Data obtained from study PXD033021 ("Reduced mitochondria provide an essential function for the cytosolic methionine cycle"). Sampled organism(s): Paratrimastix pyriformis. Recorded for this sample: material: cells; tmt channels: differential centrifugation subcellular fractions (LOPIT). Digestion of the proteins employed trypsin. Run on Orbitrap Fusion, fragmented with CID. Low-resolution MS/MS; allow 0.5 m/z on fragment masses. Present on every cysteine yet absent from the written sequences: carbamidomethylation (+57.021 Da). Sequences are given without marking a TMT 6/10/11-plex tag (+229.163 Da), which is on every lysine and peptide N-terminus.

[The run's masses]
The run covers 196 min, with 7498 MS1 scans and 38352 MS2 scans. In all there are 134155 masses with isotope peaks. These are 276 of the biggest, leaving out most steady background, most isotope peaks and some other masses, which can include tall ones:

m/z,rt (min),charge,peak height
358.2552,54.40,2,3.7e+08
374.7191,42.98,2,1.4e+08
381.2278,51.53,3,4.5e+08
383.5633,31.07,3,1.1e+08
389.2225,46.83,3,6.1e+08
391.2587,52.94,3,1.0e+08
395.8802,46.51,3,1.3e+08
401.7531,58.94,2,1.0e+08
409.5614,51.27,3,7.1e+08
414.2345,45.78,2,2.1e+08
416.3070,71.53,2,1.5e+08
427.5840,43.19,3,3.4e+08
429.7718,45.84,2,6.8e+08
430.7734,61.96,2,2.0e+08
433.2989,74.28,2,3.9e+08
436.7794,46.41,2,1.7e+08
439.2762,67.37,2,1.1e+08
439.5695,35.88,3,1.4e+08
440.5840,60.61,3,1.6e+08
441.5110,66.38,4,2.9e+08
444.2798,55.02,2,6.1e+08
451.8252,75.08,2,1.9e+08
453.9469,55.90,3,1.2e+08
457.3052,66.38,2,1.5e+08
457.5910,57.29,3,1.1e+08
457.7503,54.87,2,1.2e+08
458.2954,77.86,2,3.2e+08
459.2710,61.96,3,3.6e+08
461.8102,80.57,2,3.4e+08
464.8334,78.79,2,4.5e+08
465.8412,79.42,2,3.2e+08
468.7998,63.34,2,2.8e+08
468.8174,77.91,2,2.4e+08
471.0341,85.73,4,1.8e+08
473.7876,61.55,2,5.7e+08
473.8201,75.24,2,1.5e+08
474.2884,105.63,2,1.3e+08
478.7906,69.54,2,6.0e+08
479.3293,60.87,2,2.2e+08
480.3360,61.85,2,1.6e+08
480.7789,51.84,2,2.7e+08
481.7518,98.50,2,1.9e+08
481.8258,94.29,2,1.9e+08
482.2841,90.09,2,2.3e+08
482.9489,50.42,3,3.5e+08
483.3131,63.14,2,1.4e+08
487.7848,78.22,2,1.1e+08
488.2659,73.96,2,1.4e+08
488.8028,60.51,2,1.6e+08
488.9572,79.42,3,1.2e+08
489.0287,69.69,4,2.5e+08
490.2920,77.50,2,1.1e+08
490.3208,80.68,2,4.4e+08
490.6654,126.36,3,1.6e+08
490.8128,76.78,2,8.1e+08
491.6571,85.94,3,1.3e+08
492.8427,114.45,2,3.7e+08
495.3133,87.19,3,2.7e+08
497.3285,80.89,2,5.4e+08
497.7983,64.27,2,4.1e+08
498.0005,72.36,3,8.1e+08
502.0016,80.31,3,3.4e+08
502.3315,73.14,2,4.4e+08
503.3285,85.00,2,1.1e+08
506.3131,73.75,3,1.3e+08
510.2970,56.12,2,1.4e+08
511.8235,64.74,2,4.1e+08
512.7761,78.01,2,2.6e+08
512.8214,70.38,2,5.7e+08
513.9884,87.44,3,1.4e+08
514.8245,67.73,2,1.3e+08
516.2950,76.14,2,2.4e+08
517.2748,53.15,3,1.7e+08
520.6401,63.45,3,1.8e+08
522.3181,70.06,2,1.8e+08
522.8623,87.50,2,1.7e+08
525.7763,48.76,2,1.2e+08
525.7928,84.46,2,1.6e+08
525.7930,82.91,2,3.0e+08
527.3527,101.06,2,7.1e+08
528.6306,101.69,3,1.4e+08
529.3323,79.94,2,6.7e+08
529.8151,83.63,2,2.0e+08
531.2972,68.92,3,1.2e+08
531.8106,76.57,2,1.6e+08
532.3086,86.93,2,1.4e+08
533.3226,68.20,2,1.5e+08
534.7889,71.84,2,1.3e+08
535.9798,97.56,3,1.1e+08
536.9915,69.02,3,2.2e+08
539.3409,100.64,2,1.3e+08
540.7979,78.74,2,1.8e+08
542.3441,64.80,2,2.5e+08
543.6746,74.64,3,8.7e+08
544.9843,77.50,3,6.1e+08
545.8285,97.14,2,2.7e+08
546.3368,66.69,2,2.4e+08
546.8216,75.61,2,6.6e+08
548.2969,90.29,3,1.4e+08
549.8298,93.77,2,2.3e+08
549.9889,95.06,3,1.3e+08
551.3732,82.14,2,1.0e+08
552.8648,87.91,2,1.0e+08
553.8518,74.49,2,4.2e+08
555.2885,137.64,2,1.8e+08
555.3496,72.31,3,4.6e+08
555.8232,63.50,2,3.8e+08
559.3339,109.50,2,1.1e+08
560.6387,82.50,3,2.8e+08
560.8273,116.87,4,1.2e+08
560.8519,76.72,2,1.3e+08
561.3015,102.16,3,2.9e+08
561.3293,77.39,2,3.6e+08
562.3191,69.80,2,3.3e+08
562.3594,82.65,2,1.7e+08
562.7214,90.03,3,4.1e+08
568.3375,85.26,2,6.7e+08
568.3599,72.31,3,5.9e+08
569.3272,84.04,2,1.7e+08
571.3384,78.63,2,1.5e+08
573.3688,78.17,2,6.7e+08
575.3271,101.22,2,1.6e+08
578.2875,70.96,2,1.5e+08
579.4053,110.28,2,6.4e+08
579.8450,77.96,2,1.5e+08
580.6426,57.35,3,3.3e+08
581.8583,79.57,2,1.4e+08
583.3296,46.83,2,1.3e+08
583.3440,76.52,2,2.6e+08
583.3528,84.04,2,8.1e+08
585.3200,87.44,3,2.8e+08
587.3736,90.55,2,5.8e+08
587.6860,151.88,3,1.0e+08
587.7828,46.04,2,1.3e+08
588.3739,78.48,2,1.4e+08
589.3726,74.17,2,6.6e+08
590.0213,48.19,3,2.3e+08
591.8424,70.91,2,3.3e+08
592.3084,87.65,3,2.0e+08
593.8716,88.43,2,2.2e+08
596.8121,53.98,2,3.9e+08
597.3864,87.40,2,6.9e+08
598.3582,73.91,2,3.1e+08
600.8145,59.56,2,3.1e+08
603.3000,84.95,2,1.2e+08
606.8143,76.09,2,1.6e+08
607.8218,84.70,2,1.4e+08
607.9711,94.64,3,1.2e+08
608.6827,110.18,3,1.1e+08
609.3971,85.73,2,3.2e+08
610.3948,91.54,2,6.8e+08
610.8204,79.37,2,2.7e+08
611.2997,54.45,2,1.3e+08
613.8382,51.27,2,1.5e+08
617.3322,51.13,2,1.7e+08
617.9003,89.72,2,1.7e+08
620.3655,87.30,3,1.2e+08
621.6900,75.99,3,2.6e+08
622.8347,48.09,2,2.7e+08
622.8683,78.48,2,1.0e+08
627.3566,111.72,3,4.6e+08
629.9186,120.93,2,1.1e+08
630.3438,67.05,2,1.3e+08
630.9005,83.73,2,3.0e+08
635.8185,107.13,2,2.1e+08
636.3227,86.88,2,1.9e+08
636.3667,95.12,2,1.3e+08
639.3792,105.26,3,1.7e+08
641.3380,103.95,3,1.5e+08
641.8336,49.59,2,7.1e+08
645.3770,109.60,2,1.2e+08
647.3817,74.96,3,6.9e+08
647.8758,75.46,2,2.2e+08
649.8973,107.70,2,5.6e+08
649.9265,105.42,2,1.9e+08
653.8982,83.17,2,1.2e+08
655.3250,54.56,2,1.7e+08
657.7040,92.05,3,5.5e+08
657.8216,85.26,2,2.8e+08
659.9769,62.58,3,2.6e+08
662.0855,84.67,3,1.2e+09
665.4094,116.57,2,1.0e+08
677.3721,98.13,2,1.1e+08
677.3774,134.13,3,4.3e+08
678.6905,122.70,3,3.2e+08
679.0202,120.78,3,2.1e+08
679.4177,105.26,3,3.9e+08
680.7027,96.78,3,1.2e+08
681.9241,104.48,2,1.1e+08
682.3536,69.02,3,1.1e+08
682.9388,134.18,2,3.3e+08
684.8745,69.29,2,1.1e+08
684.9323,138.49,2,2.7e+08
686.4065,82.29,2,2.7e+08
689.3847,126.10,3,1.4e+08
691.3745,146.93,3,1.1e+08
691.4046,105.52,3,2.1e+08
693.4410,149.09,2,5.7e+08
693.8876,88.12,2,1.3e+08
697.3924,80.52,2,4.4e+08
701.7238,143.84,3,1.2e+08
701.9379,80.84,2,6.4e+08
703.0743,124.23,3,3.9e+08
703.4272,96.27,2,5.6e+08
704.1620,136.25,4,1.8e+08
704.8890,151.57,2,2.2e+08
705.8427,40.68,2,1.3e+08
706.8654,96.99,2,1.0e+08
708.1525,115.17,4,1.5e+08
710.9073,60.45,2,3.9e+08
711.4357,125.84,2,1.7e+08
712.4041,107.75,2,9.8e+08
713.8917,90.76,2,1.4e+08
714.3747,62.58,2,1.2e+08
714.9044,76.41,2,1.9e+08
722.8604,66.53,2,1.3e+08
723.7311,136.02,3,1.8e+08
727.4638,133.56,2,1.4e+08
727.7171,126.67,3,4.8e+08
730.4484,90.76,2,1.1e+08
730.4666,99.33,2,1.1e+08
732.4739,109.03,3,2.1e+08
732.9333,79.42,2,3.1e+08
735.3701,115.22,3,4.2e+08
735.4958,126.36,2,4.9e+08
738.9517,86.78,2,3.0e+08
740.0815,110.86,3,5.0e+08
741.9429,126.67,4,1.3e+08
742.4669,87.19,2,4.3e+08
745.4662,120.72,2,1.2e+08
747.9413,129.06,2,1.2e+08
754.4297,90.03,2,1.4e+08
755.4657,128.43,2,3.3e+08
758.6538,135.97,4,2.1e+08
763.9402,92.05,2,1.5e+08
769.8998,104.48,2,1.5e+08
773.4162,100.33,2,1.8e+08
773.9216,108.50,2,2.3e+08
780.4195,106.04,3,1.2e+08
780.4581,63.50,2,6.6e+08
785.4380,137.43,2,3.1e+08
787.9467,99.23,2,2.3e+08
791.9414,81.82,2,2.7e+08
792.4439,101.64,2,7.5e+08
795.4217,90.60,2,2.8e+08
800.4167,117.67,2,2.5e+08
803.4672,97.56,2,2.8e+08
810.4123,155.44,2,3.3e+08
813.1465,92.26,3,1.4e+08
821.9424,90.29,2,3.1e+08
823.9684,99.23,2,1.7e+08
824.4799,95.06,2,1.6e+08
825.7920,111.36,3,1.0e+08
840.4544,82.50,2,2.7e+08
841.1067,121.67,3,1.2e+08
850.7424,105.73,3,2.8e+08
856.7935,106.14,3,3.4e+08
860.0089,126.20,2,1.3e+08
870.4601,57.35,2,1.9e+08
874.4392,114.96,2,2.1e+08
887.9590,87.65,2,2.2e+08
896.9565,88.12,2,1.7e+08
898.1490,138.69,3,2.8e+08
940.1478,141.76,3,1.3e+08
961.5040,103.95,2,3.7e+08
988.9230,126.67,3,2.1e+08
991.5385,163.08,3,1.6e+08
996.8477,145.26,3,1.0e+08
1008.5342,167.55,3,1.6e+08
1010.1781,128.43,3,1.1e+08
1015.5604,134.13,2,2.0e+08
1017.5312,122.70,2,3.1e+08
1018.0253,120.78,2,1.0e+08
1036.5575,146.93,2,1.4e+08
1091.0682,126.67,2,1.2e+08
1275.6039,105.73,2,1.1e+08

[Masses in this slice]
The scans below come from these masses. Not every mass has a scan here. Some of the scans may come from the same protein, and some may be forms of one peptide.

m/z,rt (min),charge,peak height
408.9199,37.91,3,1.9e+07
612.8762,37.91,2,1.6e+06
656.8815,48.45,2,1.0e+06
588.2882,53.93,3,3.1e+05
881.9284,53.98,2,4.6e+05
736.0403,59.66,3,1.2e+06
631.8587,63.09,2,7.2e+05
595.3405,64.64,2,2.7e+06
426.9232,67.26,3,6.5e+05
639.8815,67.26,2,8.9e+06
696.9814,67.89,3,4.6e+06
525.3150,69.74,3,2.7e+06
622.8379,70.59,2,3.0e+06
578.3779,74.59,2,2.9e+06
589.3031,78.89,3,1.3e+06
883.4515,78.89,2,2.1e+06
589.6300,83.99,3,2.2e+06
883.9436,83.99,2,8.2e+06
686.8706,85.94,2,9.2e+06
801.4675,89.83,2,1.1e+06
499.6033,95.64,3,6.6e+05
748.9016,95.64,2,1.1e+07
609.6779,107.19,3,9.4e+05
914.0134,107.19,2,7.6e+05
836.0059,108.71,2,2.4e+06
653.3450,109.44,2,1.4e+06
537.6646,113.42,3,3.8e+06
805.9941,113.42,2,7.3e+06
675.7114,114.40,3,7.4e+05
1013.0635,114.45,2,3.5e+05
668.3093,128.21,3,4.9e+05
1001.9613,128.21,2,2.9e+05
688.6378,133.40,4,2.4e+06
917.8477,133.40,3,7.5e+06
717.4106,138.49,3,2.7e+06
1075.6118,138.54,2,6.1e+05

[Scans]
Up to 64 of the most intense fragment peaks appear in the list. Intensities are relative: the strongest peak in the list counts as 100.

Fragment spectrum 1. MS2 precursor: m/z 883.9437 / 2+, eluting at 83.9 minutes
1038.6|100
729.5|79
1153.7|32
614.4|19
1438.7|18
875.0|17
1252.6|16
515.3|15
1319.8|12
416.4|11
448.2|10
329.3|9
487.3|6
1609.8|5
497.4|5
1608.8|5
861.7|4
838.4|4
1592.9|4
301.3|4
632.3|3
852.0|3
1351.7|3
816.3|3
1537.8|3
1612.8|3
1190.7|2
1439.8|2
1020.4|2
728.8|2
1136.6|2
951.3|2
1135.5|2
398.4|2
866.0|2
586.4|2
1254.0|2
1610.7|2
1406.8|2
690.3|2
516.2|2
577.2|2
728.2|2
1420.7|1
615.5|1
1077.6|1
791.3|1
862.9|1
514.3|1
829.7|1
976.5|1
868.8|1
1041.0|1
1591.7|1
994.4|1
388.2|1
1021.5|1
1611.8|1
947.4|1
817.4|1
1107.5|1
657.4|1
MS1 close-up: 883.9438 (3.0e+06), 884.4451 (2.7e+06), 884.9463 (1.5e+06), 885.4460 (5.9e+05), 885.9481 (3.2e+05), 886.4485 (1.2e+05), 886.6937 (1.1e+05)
Labelled peaks: y4 448.2 | y9 1038.6 | y10 1153.7 | y11 1252.6 | y12 1351.7 | y13 1438.7 | b1 329.3 | b2 416.4 | b3 515.3 | b4 614.4 | b5 729.5 | b7 976.5 | b9 1190.7 | b10 1319.8 | b11 1406.8 | b13 1592.9 | y9-H2O 1020.4 | y10-H2O 1135.5 | y10-NH3 1136.6 | b2-H2O 398.4 | b3-H2O 497.4 | a1 301.3 | a3 487.3 | prec-H2O^2 875.0 | b3 13C 516.2 | b4 13C 615.5 | y13 13C 1439.8
Likeliest peptide: VSVVN(deam)SCTLESGER
Confidence: 0.99
Other candidates: none close
From: Membrane protein (PAPYR_5999, A0ABQ8ULF5)

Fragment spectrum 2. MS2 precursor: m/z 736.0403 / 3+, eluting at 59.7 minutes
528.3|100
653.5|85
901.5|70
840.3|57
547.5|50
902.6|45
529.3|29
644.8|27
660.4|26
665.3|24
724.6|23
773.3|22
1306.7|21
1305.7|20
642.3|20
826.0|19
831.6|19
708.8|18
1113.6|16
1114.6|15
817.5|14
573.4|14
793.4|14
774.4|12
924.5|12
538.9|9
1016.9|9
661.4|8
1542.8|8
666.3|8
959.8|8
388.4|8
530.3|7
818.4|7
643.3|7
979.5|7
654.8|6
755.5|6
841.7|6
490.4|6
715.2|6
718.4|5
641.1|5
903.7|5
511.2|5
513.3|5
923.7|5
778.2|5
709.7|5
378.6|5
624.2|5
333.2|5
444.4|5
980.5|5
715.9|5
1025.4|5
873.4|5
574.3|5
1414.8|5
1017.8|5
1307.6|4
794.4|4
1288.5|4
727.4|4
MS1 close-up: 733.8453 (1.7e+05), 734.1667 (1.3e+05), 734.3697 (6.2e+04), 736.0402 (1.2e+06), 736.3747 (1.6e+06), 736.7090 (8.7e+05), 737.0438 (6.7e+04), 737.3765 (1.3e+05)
Labelled peaks: y5 528.3 | y6 665.3 | y6^2 333.2 | y7 793.4 | y9 979.5 | y9^2 490.4 | y10^2 547.5 | y12 1305.7 | y12^2 653.5 | y15^2 817.5 | b2 444.4 | b3 573.4 | b4 660.4 | b6 901.5 | b8 1113.6 | b13^2 840.3 | b17^2 1016.9 | y5-NH3 511.2 | y12-NH3 1288.5 | b4-H2O 642.3 | b5-H2O 755.5 | y13-NH3^2 or y13-H2O^2 708.8 | y5 13C 529.3 | b3 13C 574.3 | b4-H2O 13C 643.3 | b4 13C 661.4 | y6 13C 666.3 | y7 13C 794.4 | b6 13C 902.6 | y12 13C 1306.7
Likeliest peptide: TLESIQPDNGEQHPAANR
Confidence: 0.99
Other candidates: none close
From: Uncharacterized protein (PAPYR_10154, A0ABQ8U6N1)

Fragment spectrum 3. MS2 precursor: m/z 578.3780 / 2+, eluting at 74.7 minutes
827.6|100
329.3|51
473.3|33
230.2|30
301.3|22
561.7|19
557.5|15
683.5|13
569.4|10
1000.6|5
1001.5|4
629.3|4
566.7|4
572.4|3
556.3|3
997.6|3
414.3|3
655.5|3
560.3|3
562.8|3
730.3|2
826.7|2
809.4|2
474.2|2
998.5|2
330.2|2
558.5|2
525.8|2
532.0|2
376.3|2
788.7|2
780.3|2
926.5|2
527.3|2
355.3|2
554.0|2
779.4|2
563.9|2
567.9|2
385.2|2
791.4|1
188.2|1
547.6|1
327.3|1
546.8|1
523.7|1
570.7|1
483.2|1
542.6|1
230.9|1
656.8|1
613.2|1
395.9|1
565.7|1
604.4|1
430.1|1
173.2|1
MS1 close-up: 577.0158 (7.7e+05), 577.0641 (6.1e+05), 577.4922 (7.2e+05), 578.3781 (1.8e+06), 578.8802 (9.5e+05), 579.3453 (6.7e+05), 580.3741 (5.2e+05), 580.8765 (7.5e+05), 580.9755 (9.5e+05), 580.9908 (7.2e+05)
Labelled peaks: y2 473.3 | y3 572.4 | y4 629.3 | y5 730.3 | y6 827.6 | y6^2 414.3 | b1 329.3 | b5 683.5 | y6-H2O 809.4 | a1 301.3 | a4 556.3 | a5 655.5 | prec-H2O^2 569.4 | y2 13C 474.2
Likeliest peptide: VPTGVPK
Confidence: 0.95
Other candidates: none close
From: Poly [ADP-ribose] polymerase (PAPYR_5894, A0ABQ8UHS5)

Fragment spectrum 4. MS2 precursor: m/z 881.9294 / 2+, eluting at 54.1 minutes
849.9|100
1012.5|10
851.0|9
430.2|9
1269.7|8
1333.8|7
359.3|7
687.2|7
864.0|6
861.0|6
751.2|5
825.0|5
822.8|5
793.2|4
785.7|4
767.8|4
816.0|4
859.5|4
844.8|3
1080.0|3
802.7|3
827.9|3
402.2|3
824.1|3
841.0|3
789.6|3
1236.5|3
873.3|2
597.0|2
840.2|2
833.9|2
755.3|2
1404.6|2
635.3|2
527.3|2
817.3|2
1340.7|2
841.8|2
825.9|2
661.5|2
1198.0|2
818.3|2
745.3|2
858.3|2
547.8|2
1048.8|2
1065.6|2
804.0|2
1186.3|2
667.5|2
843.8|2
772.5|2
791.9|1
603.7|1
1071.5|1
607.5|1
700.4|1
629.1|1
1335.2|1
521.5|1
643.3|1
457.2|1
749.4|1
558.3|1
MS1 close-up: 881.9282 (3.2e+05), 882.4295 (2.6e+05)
Labelled peaks: y7 751.2 | y12 1236.5 | y14 1404.6 | b1 359.3 | b2 430.2 | b3 527.3 | b8 1012.5 | a2 402.2
Likeliest peptide: EAPPTTADTEM(ox)AAGR
Confidence: 0.90
Other candidates: none close
From: Bud site selection protein 20 (PAPYR_6102, A0ABQ8UG92)

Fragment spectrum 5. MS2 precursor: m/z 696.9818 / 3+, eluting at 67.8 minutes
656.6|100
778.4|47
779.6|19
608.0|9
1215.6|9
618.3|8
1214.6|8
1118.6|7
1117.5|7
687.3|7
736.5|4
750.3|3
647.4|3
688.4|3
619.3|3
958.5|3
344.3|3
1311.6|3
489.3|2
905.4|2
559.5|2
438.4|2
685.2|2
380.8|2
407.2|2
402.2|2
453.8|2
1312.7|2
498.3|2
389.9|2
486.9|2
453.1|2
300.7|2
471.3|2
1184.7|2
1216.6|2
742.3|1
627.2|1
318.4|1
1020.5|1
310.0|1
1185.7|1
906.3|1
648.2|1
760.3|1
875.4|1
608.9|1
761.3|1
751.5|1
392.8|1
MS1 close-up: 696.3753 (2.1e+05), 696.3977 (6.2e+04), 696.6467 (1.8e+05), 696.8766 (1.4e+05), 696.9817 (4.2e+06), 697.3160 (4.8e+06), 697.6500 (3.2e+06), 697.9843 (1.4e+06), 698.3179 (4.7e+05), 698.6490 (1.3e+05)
Labelled peaks: y6 905.4 | y7 1020.5 | y8 1117.5 | y8^2 559.5 | y9 1214.6 | y9^2 608.0 | y10 1311.6 | y10^2 656.6 | y11^2 736.5 | b3 489.3 | b4 618.3 | b5 778.4 | y10-H2O^2 647.4 | a5 750.3 | b4 13C 619.3 | y6 13C 906.3 | y10 13C 1312.7
Likeliest peptide: TASECPPPDYDEWHR
Confidence: 0.99
Other candidates: none close
From: Uncharacterized protein (PAPYR_10154, A0ABQ8U6N1)

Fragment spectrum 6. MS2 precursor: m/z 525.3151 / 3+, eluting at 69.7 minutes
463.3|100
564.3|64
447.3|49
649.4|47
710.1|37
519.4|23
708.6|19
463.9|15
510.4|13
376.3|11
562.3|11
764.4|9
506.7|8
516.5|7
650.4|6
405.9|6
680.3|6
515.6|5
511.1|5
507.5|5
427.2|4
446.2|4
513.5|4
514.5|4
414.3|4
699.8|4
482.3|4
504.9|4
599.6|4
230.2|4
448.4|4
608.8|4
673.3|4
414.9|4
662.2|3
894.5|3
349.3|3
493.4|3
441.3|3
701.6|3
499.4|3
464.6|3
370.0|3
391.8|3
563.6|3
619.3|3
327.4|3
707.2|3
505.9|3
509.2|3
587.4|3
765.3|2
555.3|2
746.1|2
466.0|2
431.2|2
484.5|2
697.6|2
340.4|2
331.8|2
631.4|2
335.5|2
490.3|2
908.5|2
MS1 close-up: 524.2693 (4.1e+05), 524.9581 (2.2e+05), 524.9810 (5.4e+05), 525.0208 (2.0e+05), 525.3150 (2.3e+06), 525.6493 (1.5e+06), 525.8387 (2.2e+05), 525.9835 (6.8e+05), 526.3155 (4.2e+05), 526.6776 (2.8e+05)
Labelled peaks: y1 376.3 | y2 447.3 | y3 562.3 | y4 649.4 | y5 764.4 | b2 499.4 | b6^2 463.3 | b8^2 564.3 | y4-H2O 631.4 | b2-NH3 482.3 | prec-H2O^3 519.4 | y2 13C 448.4 | y4 13C 650.4 | y5 13C 765.3
Likeliest peptide: RLPTIDSDAK
Confidence: 0.99
Other candidates: none close
From: Poly [ADP-ribose] polymerase (PAPYR_5894, A0ABQ8UHS5)

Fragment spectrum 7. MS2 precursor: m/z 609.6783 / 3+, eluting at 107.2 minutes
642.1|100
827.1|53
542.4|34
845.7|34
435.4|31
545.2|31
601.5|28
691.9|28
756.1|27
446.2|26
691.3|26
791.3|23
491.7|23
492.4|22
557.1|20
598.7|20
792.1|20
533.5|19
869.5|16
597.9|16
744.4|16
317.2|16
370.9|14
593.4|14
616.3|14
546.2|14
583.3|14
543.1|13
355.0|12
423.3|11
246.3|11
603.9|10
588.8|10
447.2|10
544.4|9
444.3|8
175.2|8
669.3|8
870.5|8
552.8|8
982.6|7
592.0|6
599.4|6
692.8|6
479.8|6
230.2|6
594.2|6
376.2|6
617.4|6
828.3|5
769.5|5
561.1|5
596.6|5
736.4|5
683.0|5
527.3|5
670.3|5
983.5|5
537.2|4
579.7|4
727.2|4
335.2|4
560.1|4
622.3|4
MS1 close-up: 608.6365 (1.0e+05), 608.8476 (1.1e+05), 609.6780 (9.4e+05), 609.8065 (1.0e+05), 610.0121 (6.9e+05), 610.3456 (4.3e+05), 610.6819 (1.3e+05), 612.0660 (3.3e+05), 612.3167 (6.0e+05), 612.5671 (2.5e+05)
Labelled peaks: y1 175.2 | y3 317.2 | y4 446.2 | y5 545.2 | y6 616.3 | y7 744.4 | y8^2 423.3 | y9^2 479.8 | y10^2 544.4 | y11^2 579.7 | b2 444.3 | b4 669.3 | b6 869.5 | b6^2 435.4 | b7 982.6 | b7^2 491.7 | b8^2 542.4 | b10^2 642.1 | b11^2 691.9 | b12^2 756.1 | b13^2 791.3 | b14^2 827.1 | y5-H2O 527.3 | y6-NH3 599.4 | b8-H2O^2 533.5 | prec-H2O^3 603.9 | y4 13C 447.2 | y5 13C 546.2 | y6 13C 617.4 | b6 13C 870.5 | b7 13C 983.5
Likeliest peptide: TLPQAEITQAVEAAR
Confidence: 0.99
Other candidates: none close
From: Membrane protein (PAPYR_5999, A0ABQ8ULF5)

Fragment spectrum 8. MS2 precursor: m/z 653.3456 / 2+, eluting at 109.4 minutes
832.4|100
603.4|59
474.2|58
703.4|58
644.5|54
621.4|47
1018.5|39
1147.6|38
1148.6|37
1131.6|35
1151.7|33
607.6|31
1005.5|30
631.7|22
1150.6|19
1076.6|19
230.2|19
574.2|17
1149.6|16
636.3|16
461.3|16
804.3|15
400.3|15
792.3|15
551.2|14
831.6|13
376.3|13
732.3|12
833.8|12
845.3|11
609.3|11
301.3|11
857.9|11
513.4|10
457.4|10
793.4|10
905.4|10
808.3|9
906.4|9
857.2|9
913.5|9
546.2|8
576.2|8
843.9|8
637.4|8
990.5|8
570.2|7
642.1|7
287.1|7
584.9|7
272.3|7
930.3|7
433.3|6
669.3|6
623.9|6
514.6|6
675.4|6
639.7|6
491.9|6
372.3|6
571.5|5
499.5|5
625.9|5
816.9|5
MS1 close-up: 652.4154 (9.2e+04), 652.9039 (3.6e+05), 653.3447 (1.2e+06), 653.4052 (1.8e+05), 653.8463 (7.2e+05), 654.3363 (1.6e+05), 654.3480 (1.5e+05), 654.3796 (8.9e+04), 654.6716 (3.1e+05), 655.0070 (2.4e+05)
Labelled peaks: y3 474.2 | y4 603.4 | y5 732.3 | y6 845.3 | y7 1005.5 | b1 301.3 | b2 461.3 | b3 574.2 | b4 703.4 | b5 832.4 | b6 1018.5 | b7 1131.6 | a2 433.3 | a3 546.2 | a4 675.4 | a6 990.5 | prec-H2O^2 644.5
Likeliest peptide: ACIEEWLR
Confidence: 0.99
Other candidates: none close
From: RING-type domain-containing protein (PAPYR_9085, A0ABQ8U980)

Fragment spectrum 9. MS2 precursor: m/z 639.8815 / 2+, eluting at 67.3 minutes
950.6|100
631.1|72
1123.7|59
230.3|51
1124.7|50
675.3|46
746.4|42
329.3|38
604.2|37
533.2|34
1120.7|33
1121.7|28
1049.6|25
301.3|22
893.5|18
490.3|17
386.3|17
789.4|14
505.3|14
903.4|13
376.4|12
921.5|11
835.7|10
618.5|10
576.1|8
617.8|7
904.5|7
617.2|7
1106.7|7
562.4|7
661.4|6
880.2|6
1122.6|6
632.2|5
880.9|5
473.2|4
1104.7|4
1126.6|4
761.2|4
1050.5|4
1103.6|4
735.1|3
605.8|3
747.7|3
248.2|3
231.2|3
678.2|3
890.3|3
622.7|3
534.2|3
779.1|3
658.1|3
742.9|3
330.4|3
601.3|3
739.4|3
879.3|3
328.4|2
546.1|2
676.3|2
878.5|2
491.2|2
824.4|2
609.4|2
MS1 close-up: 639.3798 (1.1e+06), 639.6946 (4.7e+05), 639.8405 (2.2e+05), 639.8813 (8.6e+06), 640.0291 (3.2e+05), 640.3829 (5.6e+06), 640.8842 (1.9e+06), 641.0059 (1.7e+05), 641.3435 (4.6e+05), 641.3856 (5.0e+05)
Labelled peaks: y1 376.4 | y2 490.3 | y3 618.5 | y4 675.3 | y5 746.4 | y6 893.5 | y7 950.6 | b1 329.3 | b2 386.3 | b3 533.2 | b4 604.2 | b5 661.4 | b6 789.4 | b7 903.4 | y2-NH3 473.2 | y3-NH3 601.3 | a1 301.3 | a3 505.3 | prec-H2O^2 631.1 | y2 13C 491.2 | b3 13C 534.2 | y4 13C 676.3 | b7 13C 904.5
Likeliest peptide: VGFAGQNK
Confidence: 0.99
Other candidates: none close
From: Poly [ADP-ribose] polymerase (PAPYR_5894, A0ABQ8UHS5)

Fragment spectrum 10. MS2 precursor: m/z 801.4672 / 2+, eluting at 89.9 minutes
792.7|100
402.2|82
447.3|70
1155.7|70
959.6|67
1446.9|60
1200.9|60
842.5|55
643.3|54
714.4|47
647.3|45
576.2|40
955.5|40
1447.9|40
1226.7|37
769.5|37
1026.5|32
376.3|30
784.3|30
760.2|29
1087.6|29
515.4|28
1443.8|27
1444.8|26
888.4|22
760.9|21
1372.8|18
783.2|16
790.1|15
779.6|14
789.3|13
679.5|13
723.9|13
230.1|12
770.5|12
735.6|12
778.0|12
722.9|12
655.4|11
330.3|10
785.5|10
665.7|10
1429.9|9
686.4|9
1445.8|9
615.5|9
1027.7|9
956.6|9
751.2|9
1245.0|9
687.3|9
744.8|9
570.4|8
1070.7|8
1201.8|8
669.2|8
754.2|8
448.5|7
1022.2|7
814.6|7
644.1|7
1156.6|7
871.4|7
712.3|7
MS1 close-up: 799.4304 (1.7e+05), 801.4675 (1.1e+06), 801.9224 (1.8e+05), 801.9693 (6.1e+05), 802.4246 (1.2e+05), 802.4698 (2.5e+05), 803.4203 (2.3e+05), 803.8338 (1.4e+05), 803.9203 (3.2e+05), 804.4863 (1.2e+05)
Labelled peaks: y1 376.3 | y3 647.3 | y7 1087.6 | y8 1200.9 | b2 402.2 | b6 842.5 | b7 955.5 | b9 1226.7 | a6 814.6 | b3 or y2-NH3 515.4 | b8 or y7-NH3 1070.7 | prec-H2O^2 792.7 | b7 13C 956.6 | y8 13C 1201.8
Likeliest peptide: GDLTEPIDRK
Confidence: 0.90
Other candidates: none close
From: Short chain dehydrogenase (PAPYR_1400, A0ABQ8UXV2)

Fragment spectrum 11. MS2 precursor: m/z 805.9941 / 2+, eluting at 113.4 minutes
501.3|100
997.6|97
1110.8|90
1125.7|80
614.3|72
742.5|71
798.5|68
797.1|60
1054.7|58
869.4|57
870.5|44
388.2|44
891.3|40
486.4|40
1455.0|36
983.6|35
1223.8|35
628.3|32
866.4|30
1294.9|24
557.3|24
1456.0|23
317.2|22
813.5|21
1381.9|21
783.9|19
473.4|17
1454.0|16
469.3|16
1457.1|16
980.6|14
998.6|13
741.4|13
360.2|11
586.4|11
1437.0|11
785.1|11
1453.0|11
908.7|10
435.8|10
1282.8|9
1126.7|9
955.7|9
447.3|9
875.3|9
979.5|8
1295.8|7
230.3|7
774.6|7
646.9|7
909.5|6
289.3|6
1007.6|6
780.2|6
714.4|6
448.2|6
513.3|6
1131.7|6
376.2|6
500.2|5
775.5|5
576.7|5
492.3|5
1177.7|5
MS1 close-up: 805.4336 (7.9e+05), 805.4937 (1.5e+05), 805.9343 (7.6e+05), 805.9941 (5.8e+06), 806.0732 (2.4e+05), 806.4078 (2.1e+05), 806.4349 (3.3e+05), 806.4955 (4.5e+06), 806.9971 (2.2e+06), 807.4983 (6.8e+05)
Labelled peaks: y4 486.4 | y5 557.3 | y6 628.3 | y7 741.4 | y8 798.5 | y9 869.4 | y9^2 435.8 | y10 997.6 | y11 1110.8 | y12 1223.8 | y13 1294.9 | b1 317.2 | b2 388.2 | b3 501.3 | b4 614.3 | b5 742.5 | b6 813.5 | b8 983.6 | b9 1054.7 | b10 1125.7 | b13 1437.0 | y4-NH3 469.3 | y10-H2O 979.5 | y10-NH3 980.6 | a1 289.3 | a2 360.2 | a3 473.4 | a4 586.4 | a5 714.4 | a8 955.7 | prec-H2O^2 797.1 | y10 13C 998.6 | b10 13C 1126.7 | y13 13C 1295.8
Likeliest peptide: SALIQAGLAAPLTR
Confidence: 0.99
Other candidates: none close
From: Uncharacterized protein (PAPYR_10154, A0ABQ8U6N1)

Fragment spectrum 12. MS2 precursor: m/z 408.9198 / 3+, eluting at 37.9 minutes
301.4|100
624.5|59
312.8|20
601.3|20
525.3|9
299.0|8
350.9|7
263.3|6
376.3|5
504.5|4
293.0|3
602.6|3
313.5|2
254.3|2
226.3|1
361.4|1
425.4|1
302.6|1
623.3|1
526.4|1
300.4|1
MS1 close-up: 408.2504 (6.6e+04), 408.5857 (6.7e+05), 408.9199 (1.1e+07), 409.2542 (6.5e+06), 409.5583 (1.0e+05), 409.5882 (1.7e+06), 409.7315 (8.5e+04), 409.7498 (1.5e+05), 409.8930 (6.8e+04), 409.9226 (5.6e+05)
Labelled peaks: y1 376.3 | y2 504.5 | y3 601.3 | y3^2 301.4 | y4^2 350.9 | b3 525.3 | b3^2 263.3 | b4 624.5 | b4^2 312.8 | b3 13C 526.4
Likeliest peptide: HSAVPQK
Confidence: 0.99
Other candidates: none close
From: Membrane protein (PAPYR_5999, A0ABQ8ULF5)

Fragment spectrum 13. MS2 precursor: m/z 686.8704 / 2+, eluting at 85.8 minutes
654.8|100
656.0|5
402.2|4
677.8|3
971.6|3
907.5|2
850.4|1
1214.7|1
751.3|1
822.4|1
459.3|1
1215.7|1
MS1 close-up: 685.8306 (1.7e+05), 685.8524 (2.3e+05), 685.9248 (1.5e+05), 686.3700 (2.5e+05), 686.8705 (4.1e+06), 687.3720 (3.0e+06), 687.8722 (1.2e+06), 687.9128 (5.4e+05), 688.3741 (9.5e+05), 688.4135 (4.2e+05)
Labelled peaks: y5 971.6 | b2 402.2 | b4 751.3 | b5 850.4 | prec-H2O^2 677.8
Likeliest peptide: GDYWVM(ox)K
Confidence: 0.90
Other candidates: none close
From: Membrane protein (PAPYR_5999, A0ABQ8ULF5)

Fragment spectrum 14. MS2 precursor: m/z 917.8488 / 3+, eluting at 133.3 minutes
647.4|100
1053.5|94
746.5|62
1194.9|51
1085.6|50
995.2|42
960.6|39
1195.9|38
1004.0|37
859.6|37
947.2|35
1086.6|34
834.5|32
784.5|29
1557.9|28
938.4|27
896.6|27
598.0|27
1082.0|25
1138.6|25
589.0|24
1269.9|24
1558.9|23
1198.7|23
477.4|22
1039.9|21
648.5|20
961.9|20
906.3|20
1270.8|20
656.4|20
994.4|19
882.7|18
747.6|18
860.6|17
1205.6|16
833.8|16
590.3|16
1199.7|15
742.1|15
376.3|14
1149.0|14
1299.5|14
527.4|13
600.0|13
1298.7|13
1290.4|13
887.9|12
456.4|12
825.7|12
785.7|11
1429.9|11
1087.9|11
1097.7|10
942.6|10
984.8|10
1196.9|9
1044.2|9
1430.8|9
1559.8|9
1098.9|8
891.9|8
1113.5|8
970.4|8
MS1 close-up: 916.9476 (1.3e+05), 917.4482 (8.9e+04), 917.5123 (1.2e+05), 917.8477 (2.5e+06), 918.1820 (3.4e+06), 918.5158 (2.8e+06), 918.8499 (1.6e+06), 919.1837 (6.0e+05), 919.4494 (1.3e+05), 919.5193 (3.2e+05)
Labelled peaks: y1 376.3 | y2 477.4 | y3 590.3 | y4 647.4 | y5 746.5 | y6 859.6 | y7 960.6 | y8 1097.7 | y9 1194.9 | y9^2 598.0 | y11^2 742.1 | y14^2 891.9 | y15^2 984.8 | y17^2 1113.5 | y18^2 1149.0 | y19^2 1205.6 | b2 456.4 | b3 527.4 | b4 656.4 | b5 784.5 | b6 970.4 | b7 1085.6 | b8 1198.7 | b8^2 600.0 | b9 1269.9 | b11 1557.9 | b13^2 896.6 | b14^2 947.2 | b15^2 1004.0 | b16^2 1053.5 | b17^2 1082.0 | y14-H2O^2 882.7 | b16-H2O^2 1044.2 | y7-H2O or a6 942.6 | y4 13C 648.5 | y5 13C 747.6 | y6 13C 860.6 | b7 13C 1086.6 | y8 13C 1098.9 | y9 13C 1195.9 | b8 13C 1199.7 | b9 13C 1270.8 | b11 13C 1558.9
Likeliest peptide: LLAEQWDLACQPHTLVGLTK
Confidence: 0.99
Other candidates: none close
From: Uncharacterized protein (PAPYR_10154, A0ABQ8U6N1)

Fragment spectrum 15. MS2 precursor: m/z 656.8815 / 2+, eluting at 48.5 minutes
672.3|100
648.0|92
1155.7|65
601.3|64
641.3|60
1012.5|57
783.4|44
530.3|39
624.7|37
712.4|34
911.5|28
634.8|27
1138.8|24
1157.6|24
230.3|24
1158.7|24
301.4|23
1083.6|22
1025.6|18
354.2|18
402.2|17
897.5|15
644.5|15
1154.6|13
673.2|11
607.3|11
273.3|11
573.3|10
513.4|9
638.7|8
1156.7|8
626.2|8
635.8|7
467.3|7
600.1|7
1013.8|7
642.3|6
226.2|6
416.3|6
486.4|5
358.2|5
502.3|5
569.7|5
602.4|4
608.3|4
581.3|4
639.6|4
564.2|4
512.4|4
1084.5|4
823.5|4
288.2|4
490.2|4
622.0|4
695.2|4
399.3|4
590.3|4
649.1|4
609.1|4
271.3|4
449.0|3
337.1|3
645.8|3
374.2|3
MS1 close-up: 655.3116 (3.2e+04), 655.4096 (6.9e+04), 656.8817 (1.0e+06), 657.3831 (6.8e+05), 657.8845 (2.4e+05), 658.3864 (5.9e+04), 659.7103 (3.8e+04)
Labelled peaks: y2 288.2 | y3 416.3 | y5 641.3 | y6 712.4 | y7 783.4 | y8 911.5 | y9 1012.5 | b1 301.4 | b2 402.2 | b3 530.3 | b4 601.3 | b5 672.3 | b7 897.5 | b8 1025.6 | b9 1138.8 | y2-NH3 271.3 | y3-NH3 399.3 | b3-H2O 512.4 | b3-NH3 513.4 | a1 273.3 | a2 374.2 | a3 502.3 | a4 573.3 | prec-H2O^2 648.0 | b4 13C 602.4 | y5 13C 642.3 | b5 13C 673.2
Likeliest peptide: ATQAAPQQLR
Confidence: 0.99
Other candidates: none close
From: Uncharacterized protein (PAPYR_1854, A0ABQ8UT70)

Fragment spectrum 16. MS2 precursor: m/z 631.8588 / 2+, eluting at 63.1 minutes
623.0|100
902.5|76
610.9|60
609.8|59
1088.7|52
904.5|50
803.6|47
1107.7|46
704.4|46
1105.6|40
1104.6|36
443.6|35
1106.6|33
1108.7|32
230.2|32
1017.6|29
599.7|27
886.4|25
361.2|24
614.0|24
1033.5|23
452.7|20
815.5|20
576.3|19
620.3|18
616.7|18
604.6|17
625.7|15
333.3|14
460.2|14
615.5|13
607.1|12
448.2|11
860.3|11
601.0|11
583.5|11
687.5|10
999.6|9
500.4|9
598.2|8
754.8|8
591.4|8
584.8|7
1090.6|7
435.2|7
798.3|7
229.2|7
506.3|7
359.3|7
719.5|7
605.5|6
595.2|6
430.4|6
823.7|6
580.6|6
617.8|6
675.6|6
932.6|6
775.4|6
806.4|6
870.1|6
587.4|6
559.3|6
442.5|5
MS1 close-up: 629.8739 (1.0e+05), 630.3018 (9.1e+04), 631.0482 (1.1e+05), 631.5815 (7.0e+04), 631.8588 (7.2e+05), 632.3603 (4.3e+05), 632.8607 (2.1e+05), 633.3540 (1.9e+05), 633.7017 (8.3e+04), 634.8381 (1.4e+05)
Labelled peaks: y3 359.3 | y4 460.2 | y6 687.5 | y7 815.5 | y8 902.5 | b1 361.2 | b2 448.2 | b3 576.3 | b4 704.4 | b5 803.6 | b6 904.5 | b7 1017.6 | b8 1088.7 | y2-NH3 229.2 | b6-H2O 886.4 | b7-H2O 999.6 | a1 333.3 | a5 775.4 | prec-H2O^2 623.0
Likeliest peptide: MSQQVTIAR
Confidence: 0.99
Other candidates: none close
From: Bardet-Biedl syndrome 7 protein (PAPYR_61, A0ABQ8UZR5)

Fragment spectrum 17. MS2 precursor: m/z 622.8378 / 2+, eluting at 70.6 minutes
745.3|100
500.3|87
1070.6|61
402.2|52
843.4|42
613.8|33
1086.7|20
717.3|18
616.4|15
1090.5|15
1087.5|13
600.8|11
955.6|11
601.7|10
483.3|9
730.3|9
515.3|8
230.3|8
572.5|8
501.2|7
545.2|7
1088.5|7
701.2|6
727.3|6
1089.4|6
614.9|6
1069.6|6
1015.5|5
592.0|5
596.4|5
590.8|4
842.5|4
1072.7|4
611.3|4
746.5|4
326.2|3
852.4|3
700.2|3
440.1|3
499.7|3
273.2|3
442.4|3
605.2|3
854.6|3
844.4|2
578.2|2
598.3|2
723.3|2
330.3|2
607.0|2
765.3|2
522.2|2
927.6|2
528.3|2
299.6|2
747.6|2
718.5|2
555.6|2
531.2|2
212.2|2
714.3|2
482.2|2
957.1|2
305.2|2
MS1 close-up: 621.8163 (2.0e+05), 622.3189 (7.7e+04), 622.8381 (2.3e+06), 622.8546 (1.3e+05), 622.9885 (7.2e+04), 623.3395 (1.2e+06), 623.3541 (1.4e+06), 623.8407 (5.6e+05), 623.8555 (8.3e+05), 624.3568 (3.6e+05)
Compared with scan 10, this peptide measures about 357.26 Da lighter. Shared peaks include that scan's b2, b6 and b7. Moved by the same mass: that scan's y7 to 730.3 (y6 here), y8 to 843.4 (y7 here).
Labelled peaks: y4 500.3 | y6 730.3 | y7 843.4 | b2 402.2 | b3 515.3 | b4 616.4 | b5 745.3 | b6 842.5 | b7 955.6 | b8 1070.6 | y2-NH3 273.2 | y4-NH3 483.3 | y5-H2O 611.3 | b4-H2O 598.3 | b5-H2O 727.3 | a5 717.3 | a7 927.6 | prec-H2O^2 613.8 | y4 13C 501.2 | b5 13C 746.5 | y7 13C 844.4
Likeliest peptide: GDLTEPIDR
Confidence: 0.99
Other candidates: none close
From: Short chain dehydrogenase (PAPYR_1400, A0ABQ8UXV2)

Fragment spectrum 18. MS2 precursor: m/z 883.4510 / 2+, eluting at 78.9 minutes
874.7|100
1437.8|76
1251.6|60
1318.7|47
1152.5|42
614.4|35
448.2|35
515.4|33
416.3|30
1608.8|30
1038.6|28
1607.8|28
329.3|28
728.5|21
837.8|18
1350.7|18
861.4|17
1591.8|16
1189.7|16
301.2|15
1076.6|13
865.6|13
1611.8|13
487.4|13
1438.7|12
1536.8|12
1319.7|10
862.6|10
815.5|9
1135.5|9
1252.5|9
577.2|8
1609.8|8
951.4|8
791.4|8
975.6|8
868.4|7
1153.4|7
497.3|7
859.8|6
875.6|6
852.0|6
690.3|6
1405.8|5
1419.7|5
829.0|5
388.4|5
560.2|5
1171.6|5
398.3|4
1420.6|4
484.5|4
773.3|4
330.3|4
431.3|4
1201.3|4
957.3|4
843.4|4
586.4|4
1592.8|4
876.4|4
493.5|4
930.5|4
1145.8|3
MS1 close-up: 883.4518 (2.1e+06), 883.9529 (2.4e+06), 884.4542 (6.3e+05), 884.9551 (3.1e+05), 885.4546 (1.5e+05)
Relative to scan 1, the neutral mass is about 0.99 Da lighter. Shared peaks include scan 1's b1, b2, b3, b4, y4 and y9.
Labelled peaks: y4 448.2 | y6 690.3 | y7 791.4 | y8 951.4 | y9 1038.6 | y10 1152.5 | y11 1251.6 | y12 1350.7 | y13 1437.8 | b1 329.3 | b2 416.3 | b3 515.4 | b4 614.4 | b5 728.5 | b6 815.5 | b7 975.6 | b8 1076.6 | b9 1189.7 | b10 1318.7 | b11 1405.8 | b13 1591.8 | y4-NH3 431.3 | y10-NH3 1135.5 | y13-H2O 1419.7 | b2-H2O 398.3 | b3-H2O 497.3 | b9-H2O 1171.6 | a1 301.2 | a2 388.4 | a3 487.4 | a4 586.4 | y5 or y10^2 577.2 | prec-H2O^2 874.7 | y10 13C 1153.4 | y11 13C 1252.5 | b10 13C 1319.7 | y13 13C 1438.7 | b13 13C 1592.8
Likeliest peptide: VSVVNSCTLESGER
Confidence: 0.99
Other candidates: none close
From: Membrane protein (PAPYR_5999, A0ABQ8ULF5)

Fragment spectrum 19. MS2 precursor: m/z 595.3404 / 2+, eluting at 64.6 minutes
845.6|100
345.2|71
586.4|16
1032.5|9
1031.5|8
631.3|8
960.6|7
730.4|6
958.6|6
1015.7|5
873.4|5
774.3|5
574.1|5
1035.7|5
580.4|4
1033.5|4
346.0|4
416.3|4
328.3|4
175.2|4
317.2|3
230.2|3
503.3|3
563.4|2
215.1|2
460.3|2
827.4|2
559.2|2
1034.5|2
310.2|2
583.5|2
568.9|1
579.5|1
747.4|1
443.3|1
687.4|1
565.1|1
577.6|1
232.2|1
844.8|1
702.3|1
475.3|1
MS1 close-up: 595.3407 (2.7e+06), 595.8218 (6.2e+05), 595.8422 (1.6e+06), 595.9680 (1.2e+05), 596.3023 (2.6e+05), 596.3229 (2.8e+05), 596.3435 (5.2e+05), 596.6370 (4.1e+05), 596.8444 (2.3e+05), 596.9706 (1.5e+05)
Labelled peaks: y1 175.2 | y2 232.2 | y3 345.2 | y7 774.3 | y8 873.4 | b1 317.2 | b2 416.3 | b3 503.3 | b4 631.3 | b5 730.4 | b6 845.6 | b7 958.6 | b8 1015.7 | y2-NH3 215.1 | y3-NH3 328.3 | prec-H2O^2 586.4
Likeliest peptide: SVSQVDLGR
Confidence: 0.99
Other candidates: none close
From: Membrane protein (PAPYR_5999, A0ABQ8ULF5)

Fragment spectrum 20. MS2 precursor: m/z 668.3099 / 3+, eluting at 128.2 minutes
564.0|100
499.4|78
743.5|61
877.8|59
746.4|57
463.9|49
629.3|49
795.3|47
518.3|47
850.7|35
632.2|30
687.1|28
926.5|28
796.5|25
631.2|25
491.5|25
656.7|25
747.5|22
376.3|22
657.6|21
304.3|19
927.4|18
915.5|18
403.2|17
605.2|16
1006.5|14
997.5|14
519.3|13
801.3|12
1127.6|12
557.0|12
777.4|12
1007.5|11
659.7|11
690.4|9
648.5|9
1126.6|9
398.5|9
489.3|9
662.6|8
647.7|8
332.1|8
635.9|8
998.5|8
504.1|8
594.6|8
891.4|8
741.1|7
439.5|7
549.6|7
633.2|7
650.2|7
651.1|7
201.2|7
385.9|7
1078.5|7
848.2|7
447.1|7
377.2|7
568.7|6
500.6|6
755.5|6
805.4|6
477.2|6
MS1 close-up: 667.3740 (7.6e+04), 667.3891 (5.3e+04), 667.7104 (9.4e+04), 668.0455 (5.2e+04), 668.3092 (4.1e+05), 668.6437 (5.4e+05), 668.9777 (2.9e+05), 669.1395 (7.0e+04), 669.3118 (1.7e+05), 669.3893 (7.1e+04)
Labelled peaks: y2 304.3 | y3 403.2 | y4 518.3 | y5 631.2 | y6 746.4 | y7^2 439.5 | y8 1006.5 | y8^2 504.1 | y10^2 605.2 | b4 632.2 | b5 795.3 | b6 926.5 | b6^2 463.9 | b7 997.5 | b7^2 499.4 | b8 1126.6 | b8^2 564.0 | b9^2 629.3 | b10^2 687.1 | b11^2 743.5 | b12^2 801.3 | b13^2 850.7 | b5-H2O or y13-H2O^2 777.4 | prec-H2O^3 662.6 | y4 13C 519.3 | b4 13C 633.2 | y6 13C 747.5 | b5 13C 796.5 | b6 13C 927.4 | b7 13C 998.5 | y8 13C 1007.5
Likeliest peptide: AMEAYMAEMDIDVER
Confidence: 0.99
Other candidates: none close
From: Poly [ADP-ribose] polymerase (PAPYR_5894, A0ABQ8UHS5)

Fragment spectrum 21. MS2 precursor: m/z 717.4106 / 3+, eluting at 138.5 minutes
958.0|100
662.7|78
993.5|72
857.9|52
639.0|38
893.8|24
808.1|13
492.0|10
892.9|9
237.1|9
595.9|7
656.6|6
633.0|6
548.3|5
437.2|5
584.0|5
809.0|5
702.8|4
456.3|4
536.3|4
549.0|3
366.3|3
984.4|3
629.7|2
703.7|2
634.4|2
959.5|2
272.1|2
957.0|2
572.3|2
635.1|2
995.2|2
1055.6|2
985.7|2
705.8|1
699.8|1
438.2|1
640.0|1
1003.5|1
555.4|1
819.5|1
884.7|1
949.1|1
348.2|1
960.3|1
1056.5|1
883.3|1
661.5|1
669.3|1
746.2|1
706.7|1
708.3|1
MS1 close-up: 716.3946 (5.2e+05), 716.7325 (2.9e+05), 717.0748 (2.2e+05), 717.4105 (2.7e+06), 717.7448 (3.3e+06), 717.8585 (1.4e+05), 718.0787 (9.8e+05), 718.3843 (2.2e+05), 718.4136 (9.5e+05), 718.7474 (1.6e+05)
Labelled peaks: y2 237.1 | y3 366.3 | y4 437.2 | y5 536.3 | y10 1055.6 | b2 456.3 | b7^2 492.0 | b8^2 548.3 | b9^2 584.0 | b10^2 634.4 | b11^2 702.8 | b13^2 808.1 | b14^2 857.9 | b15^2 892.9 | b16^2 958.0 | b17^2 993.5 | y4 13C 438.2 | y10 13C 1056.5
Likeliest peptide: LLVNNQALATHPLVAEAF
Confidence: 0.99
Other candidates: none close
From: Uncharacterized protein (PAPYR_10154, A0ABQ8U6N1)

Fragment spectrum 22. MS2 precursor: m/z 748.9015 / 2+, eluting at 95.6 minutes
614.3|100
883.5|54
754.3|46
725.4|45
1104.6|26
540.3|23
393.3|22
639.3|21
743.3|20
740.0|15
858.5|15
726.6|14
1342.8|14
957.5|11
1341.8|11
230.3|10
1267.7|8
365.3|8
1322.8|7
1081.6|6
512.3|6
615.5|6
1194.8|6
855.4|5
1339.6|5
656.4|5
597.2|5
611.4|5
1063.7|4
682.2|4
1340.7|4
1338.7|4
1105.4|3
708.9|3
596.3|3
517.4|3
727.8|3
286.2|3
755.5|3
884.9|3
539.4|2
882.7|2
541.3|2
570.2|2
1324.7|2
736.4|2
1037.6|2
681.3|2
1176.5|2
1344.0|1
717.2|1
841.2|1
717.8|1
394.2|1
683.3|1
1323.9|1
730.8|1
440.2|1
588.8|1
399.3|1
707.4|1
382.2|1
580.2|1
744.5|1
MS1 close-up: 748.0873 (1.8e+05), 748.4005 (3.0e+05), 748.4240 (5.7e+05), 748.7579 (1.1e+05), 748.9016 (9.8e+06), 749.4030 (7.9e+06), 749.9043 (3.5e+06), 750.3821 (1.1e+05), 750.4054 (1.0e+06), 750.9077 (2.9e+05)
Labelled peaks: y4 517.4 | y5 614.3 | y6 743.3 | y7 858.5 | y8 957.5 | y9 1104.6 | b1 393.3 | b2 540.3 | b3 639.3 | b4 754.3 | b5 883.5 | b7 1081.6 | b8 1194.8 | b9 1322.8 | y2-NH3 286.2 | y5-H2O 596.3 | y5-NH3 597.2 | b7-H2O 1063.7 | a1 365.3 | a2 512.3 | a3 611.4 | a5 855.4 | prec-H2O^2 740.0 | b1 13C 394.2 | b2 13C 541.3 | y5 13C 615.5 | y6 13C 744.5 | b4 13C 755.5 | y9 13C 1105.4 | b9 13C 1323.9
Likeliest peptide: YFVDEPTLQR
Confidence: 0.99
Other candidates: none close
From: Bud site selection protein 20 (PAPYR_6102, A0ABQ8UG92)

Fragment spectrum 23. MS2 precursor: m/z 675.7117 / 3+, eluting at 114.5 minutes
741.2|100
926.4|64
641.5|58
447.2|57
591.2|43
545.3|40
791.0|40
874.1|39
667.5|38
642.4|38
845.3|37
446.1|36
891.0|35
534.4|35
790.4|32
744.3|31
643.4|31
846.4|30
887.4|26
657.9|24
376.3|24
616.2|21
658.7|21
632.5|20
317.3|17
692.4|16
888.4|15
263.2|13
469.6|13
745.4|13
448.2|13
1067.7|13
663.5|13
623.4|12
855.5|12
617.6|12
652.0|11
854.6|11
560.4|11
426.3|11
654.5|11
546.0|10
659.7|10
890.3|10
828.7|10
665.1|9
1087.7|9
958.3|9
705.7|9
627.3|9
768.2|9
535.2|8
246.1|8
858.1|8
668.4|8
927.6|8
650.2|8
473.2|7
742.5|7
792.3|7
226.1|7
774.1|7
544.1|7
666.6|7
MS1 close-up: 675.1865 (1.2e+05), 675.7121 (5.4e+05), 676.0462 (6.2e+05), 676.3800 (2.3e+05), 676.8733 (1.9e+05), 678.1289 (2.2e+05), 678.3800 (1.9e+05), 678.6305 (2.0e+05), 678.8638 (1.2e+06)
Relative to scan 7, the neutral mass is about 198.10 Da heavier. Recurring here: scan 7's y3, y4, y5, y6, y7 and y10^2. Shifted by that mass, divided by the ion's charge: scan 7's b6^2 to 534.4 (b8^2 here), b7^2 to 591.2 (b9^2 here), b8^2 to 641.5 (b10^2 here), b10^2 to 741.2 (b12^2 here), b13^2 to 890.3 (b15^2 here).
Labelled peaks: y2 246.1 | y3 317.3 | y4 446.1 | y5 545.3 | y6 616.2 | y7 744.3 | y8 845.3 | y9 958.3 | y10 1087.7 | y10^2 544.1 | y13^2 692.4 | b8^2 534.4 | b9^2 591.2 | b10^2 641.5 | b11^2 705.7 | b12^2 741.2 | b13^2 790.4 | b15^2 890.3 | b16^2 926.4 | b10-H2O^2 632.5 | y7 13C 745.4
Likeliest peptide: TPTLPQAEITQAVEAAR
Confidence: 0.99
Other candidates: none close
From: Membrane protein (PAPYR_5999, A0ABQ8ULF5)

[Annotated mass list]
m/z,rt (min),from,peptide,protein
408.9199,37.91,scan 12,HSAVPQK,Membrane protein (A0ABQ8ULF5)
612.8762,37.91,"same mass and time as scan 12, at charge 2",HSAVPQK,Membrane protein (A0ABQ8ULF5)
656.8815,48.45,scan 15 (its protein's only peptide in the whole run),ATQAAPQQLR,Uncharacterized protein (A0ABQ8UT70) (rests on one peptide)
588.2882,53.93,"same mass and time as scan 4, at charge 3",EAPPTTADTEM(ox)AAGR,Bud site selection protein 20 (A0ABQ8UG92)
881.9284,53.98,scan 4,EAPPTTADTEM(ox)AAGR,Bud site selection protein 20 (A0ABQ8UG92)
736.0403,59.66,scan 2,TLESIQPDNGEQHPAANR,Uncharacterized protein (A0ABQ8U6N1)
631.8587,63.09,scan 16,MSQQVTIAR,Bardet-Biedl syndrome 7 protein (A0ABQ8UZR5)
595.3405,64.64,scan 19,SVSQVDLGR,Membrane protein (A0ABQ8ULF5)
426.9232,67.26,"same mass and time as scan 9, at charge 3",VGFAGQNK,Poly [ADP-ribose] polymerase (A0ABQ8UHS5)
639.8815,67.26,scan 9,VGFAGQNK,Poly [ADP-ribose] polymerase (A0ABQ8UHS5)
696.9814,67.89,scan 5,TASECPPPDYDEWHR,Uncharacterized protein (A0ABQ8U6N1)
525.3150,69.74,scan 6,RLPTIDSDAK,Poly [ADP-ribose] polymerase (A0ABQ8UHS5)
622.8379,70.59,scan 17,GDLTEPIDR,Short chain dehydrogenase (A0ABQ8UXV2)
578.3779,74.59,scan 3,VPTGVPK,Poly [ADP-ribose] polymerase (A0ABQ8UHS5)
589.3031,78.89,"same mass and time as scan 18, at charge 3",VSVVNSCTLESGER,Membrane protein (A0ABQ8ULF5)
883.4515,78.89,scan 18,VSVVNSCTLESGER,Membrane protein (A0ABQ8ULF5)
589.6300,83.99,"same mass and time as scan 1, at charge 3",VSVVN(deam)SCTLESGER,Membrane protein (A0ABQ8ULF5)
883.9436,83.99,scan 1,VSVVN(deam)SCTLESGER,Membrane protein (A0ABQ8ULF5)
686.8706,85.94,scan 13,GDYWVM(ox)K,Membrane protein (A0ABQ8ULF5)
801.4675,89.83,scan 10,GDLTEPIDRK,Short chain dehydrogenase (A0ABQ8UXV2)
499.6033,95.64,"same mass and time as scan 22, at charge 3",YFVDEPTLQR,Bud site selection protein 20 (A0ABQ8UG92)
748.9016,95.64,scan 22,YFVDEPTLQR,Bud site selection protein 20 (A0ABQ8UG92)
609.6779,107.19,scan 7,TLPQAEITQAVEAAR,Membrane protein (A0ABQ8ULF5)
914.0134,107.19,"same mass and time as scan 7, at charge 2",TLPQAEITQAVEAAR,Membrane protein (A0ABQ8ULF5)
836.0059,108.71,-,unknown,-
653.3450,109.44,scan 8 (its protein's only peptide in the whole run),ACIEEWLR,RING-type domain-containing protein (A0ABQ8U980) (rests on one peptide)
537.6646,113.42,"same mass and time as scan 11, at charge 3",SALIQAGLAAPLTR,Uncharacterized protein (A0ABQ8U6N1)
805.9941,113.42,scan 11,SALIQAGLAAPLTR,Uncharacterized protein (A0ABQ8U6N1)
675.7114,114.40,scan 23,TPTLPQAEITQAVEAAR,Membrane protein (A0ABQ8ULF5)
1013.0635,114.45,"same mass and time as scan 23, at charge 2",TPTLPQAEITQAVEAAR,Membrane protein (A0ABQ8ULF5)
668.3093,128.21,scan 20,AMEAYMAEMDIDVER,Poly [ADP-ribose] polymerase (A0ABQ8UHS5)
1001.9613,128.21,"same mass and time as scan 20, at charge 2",AMEAYMAEMDIDVER,Poly [ADP-ribose] polymerase (A0ABQ8UHS5)
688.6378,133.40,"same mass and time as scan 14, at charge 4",LLAEQWDLACQPHTLVGLTK,Uncharacterized protein (A0ABQ8U6N1)
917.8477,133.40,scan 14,LLAEQWDLACQPHTLVGLTK,Uncharacterized protein (A0ABQ8U6N1)
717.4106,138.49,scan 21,LLVNNQALATHPLVAEAF,Uncharacterized protein (A0ABQ8U6N1)
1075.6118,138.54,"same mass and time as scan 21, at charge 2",LLVNNQALATHPLVAEAF,Uncharacterized protein (A0ABQ8U6N1)

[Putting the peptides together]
- Scans 1, 7, 12, 13, 18, 19 and 23: 6 peptides of Membrane protein (PAPYR_5999, A0ABQ8ULF5). These scans cover residues 119-127, 162-175, 203-209, 233-249 and 263-269 of its 269 residues.
- Scans 2, 5, 11, 14 and 21: 5 peptides of Uncharacterized protein (PAPYR_10154, A0ABQ8U6N1). These scans cover residues 10-27, 35-49, 51-70, 103-116 and 260-277 of its 371 residues.
- Scans 3, 6, 9 and 20: 4 peptides of Poly [ADP-ribose] polymerase (PAPYR_5894, A0ABQ8UHS5). These scans cover residues 55-62, 151-165, 277-286 and 499-505 of its 546 residues.
- Scans 4 and 22: 2 peptides of Bud site selection protein 20 (PAPYR_6102, A0ABQ8UG92). These scans cover residues 67-76 and 92-106 of its 129 residues.
- Scans 10 and 17: 2 peptides of Short chain dehydrogenase (PAPYR_1400, A0ABQ8UXV2). These scans cover residues 93-102 of its 308 residues.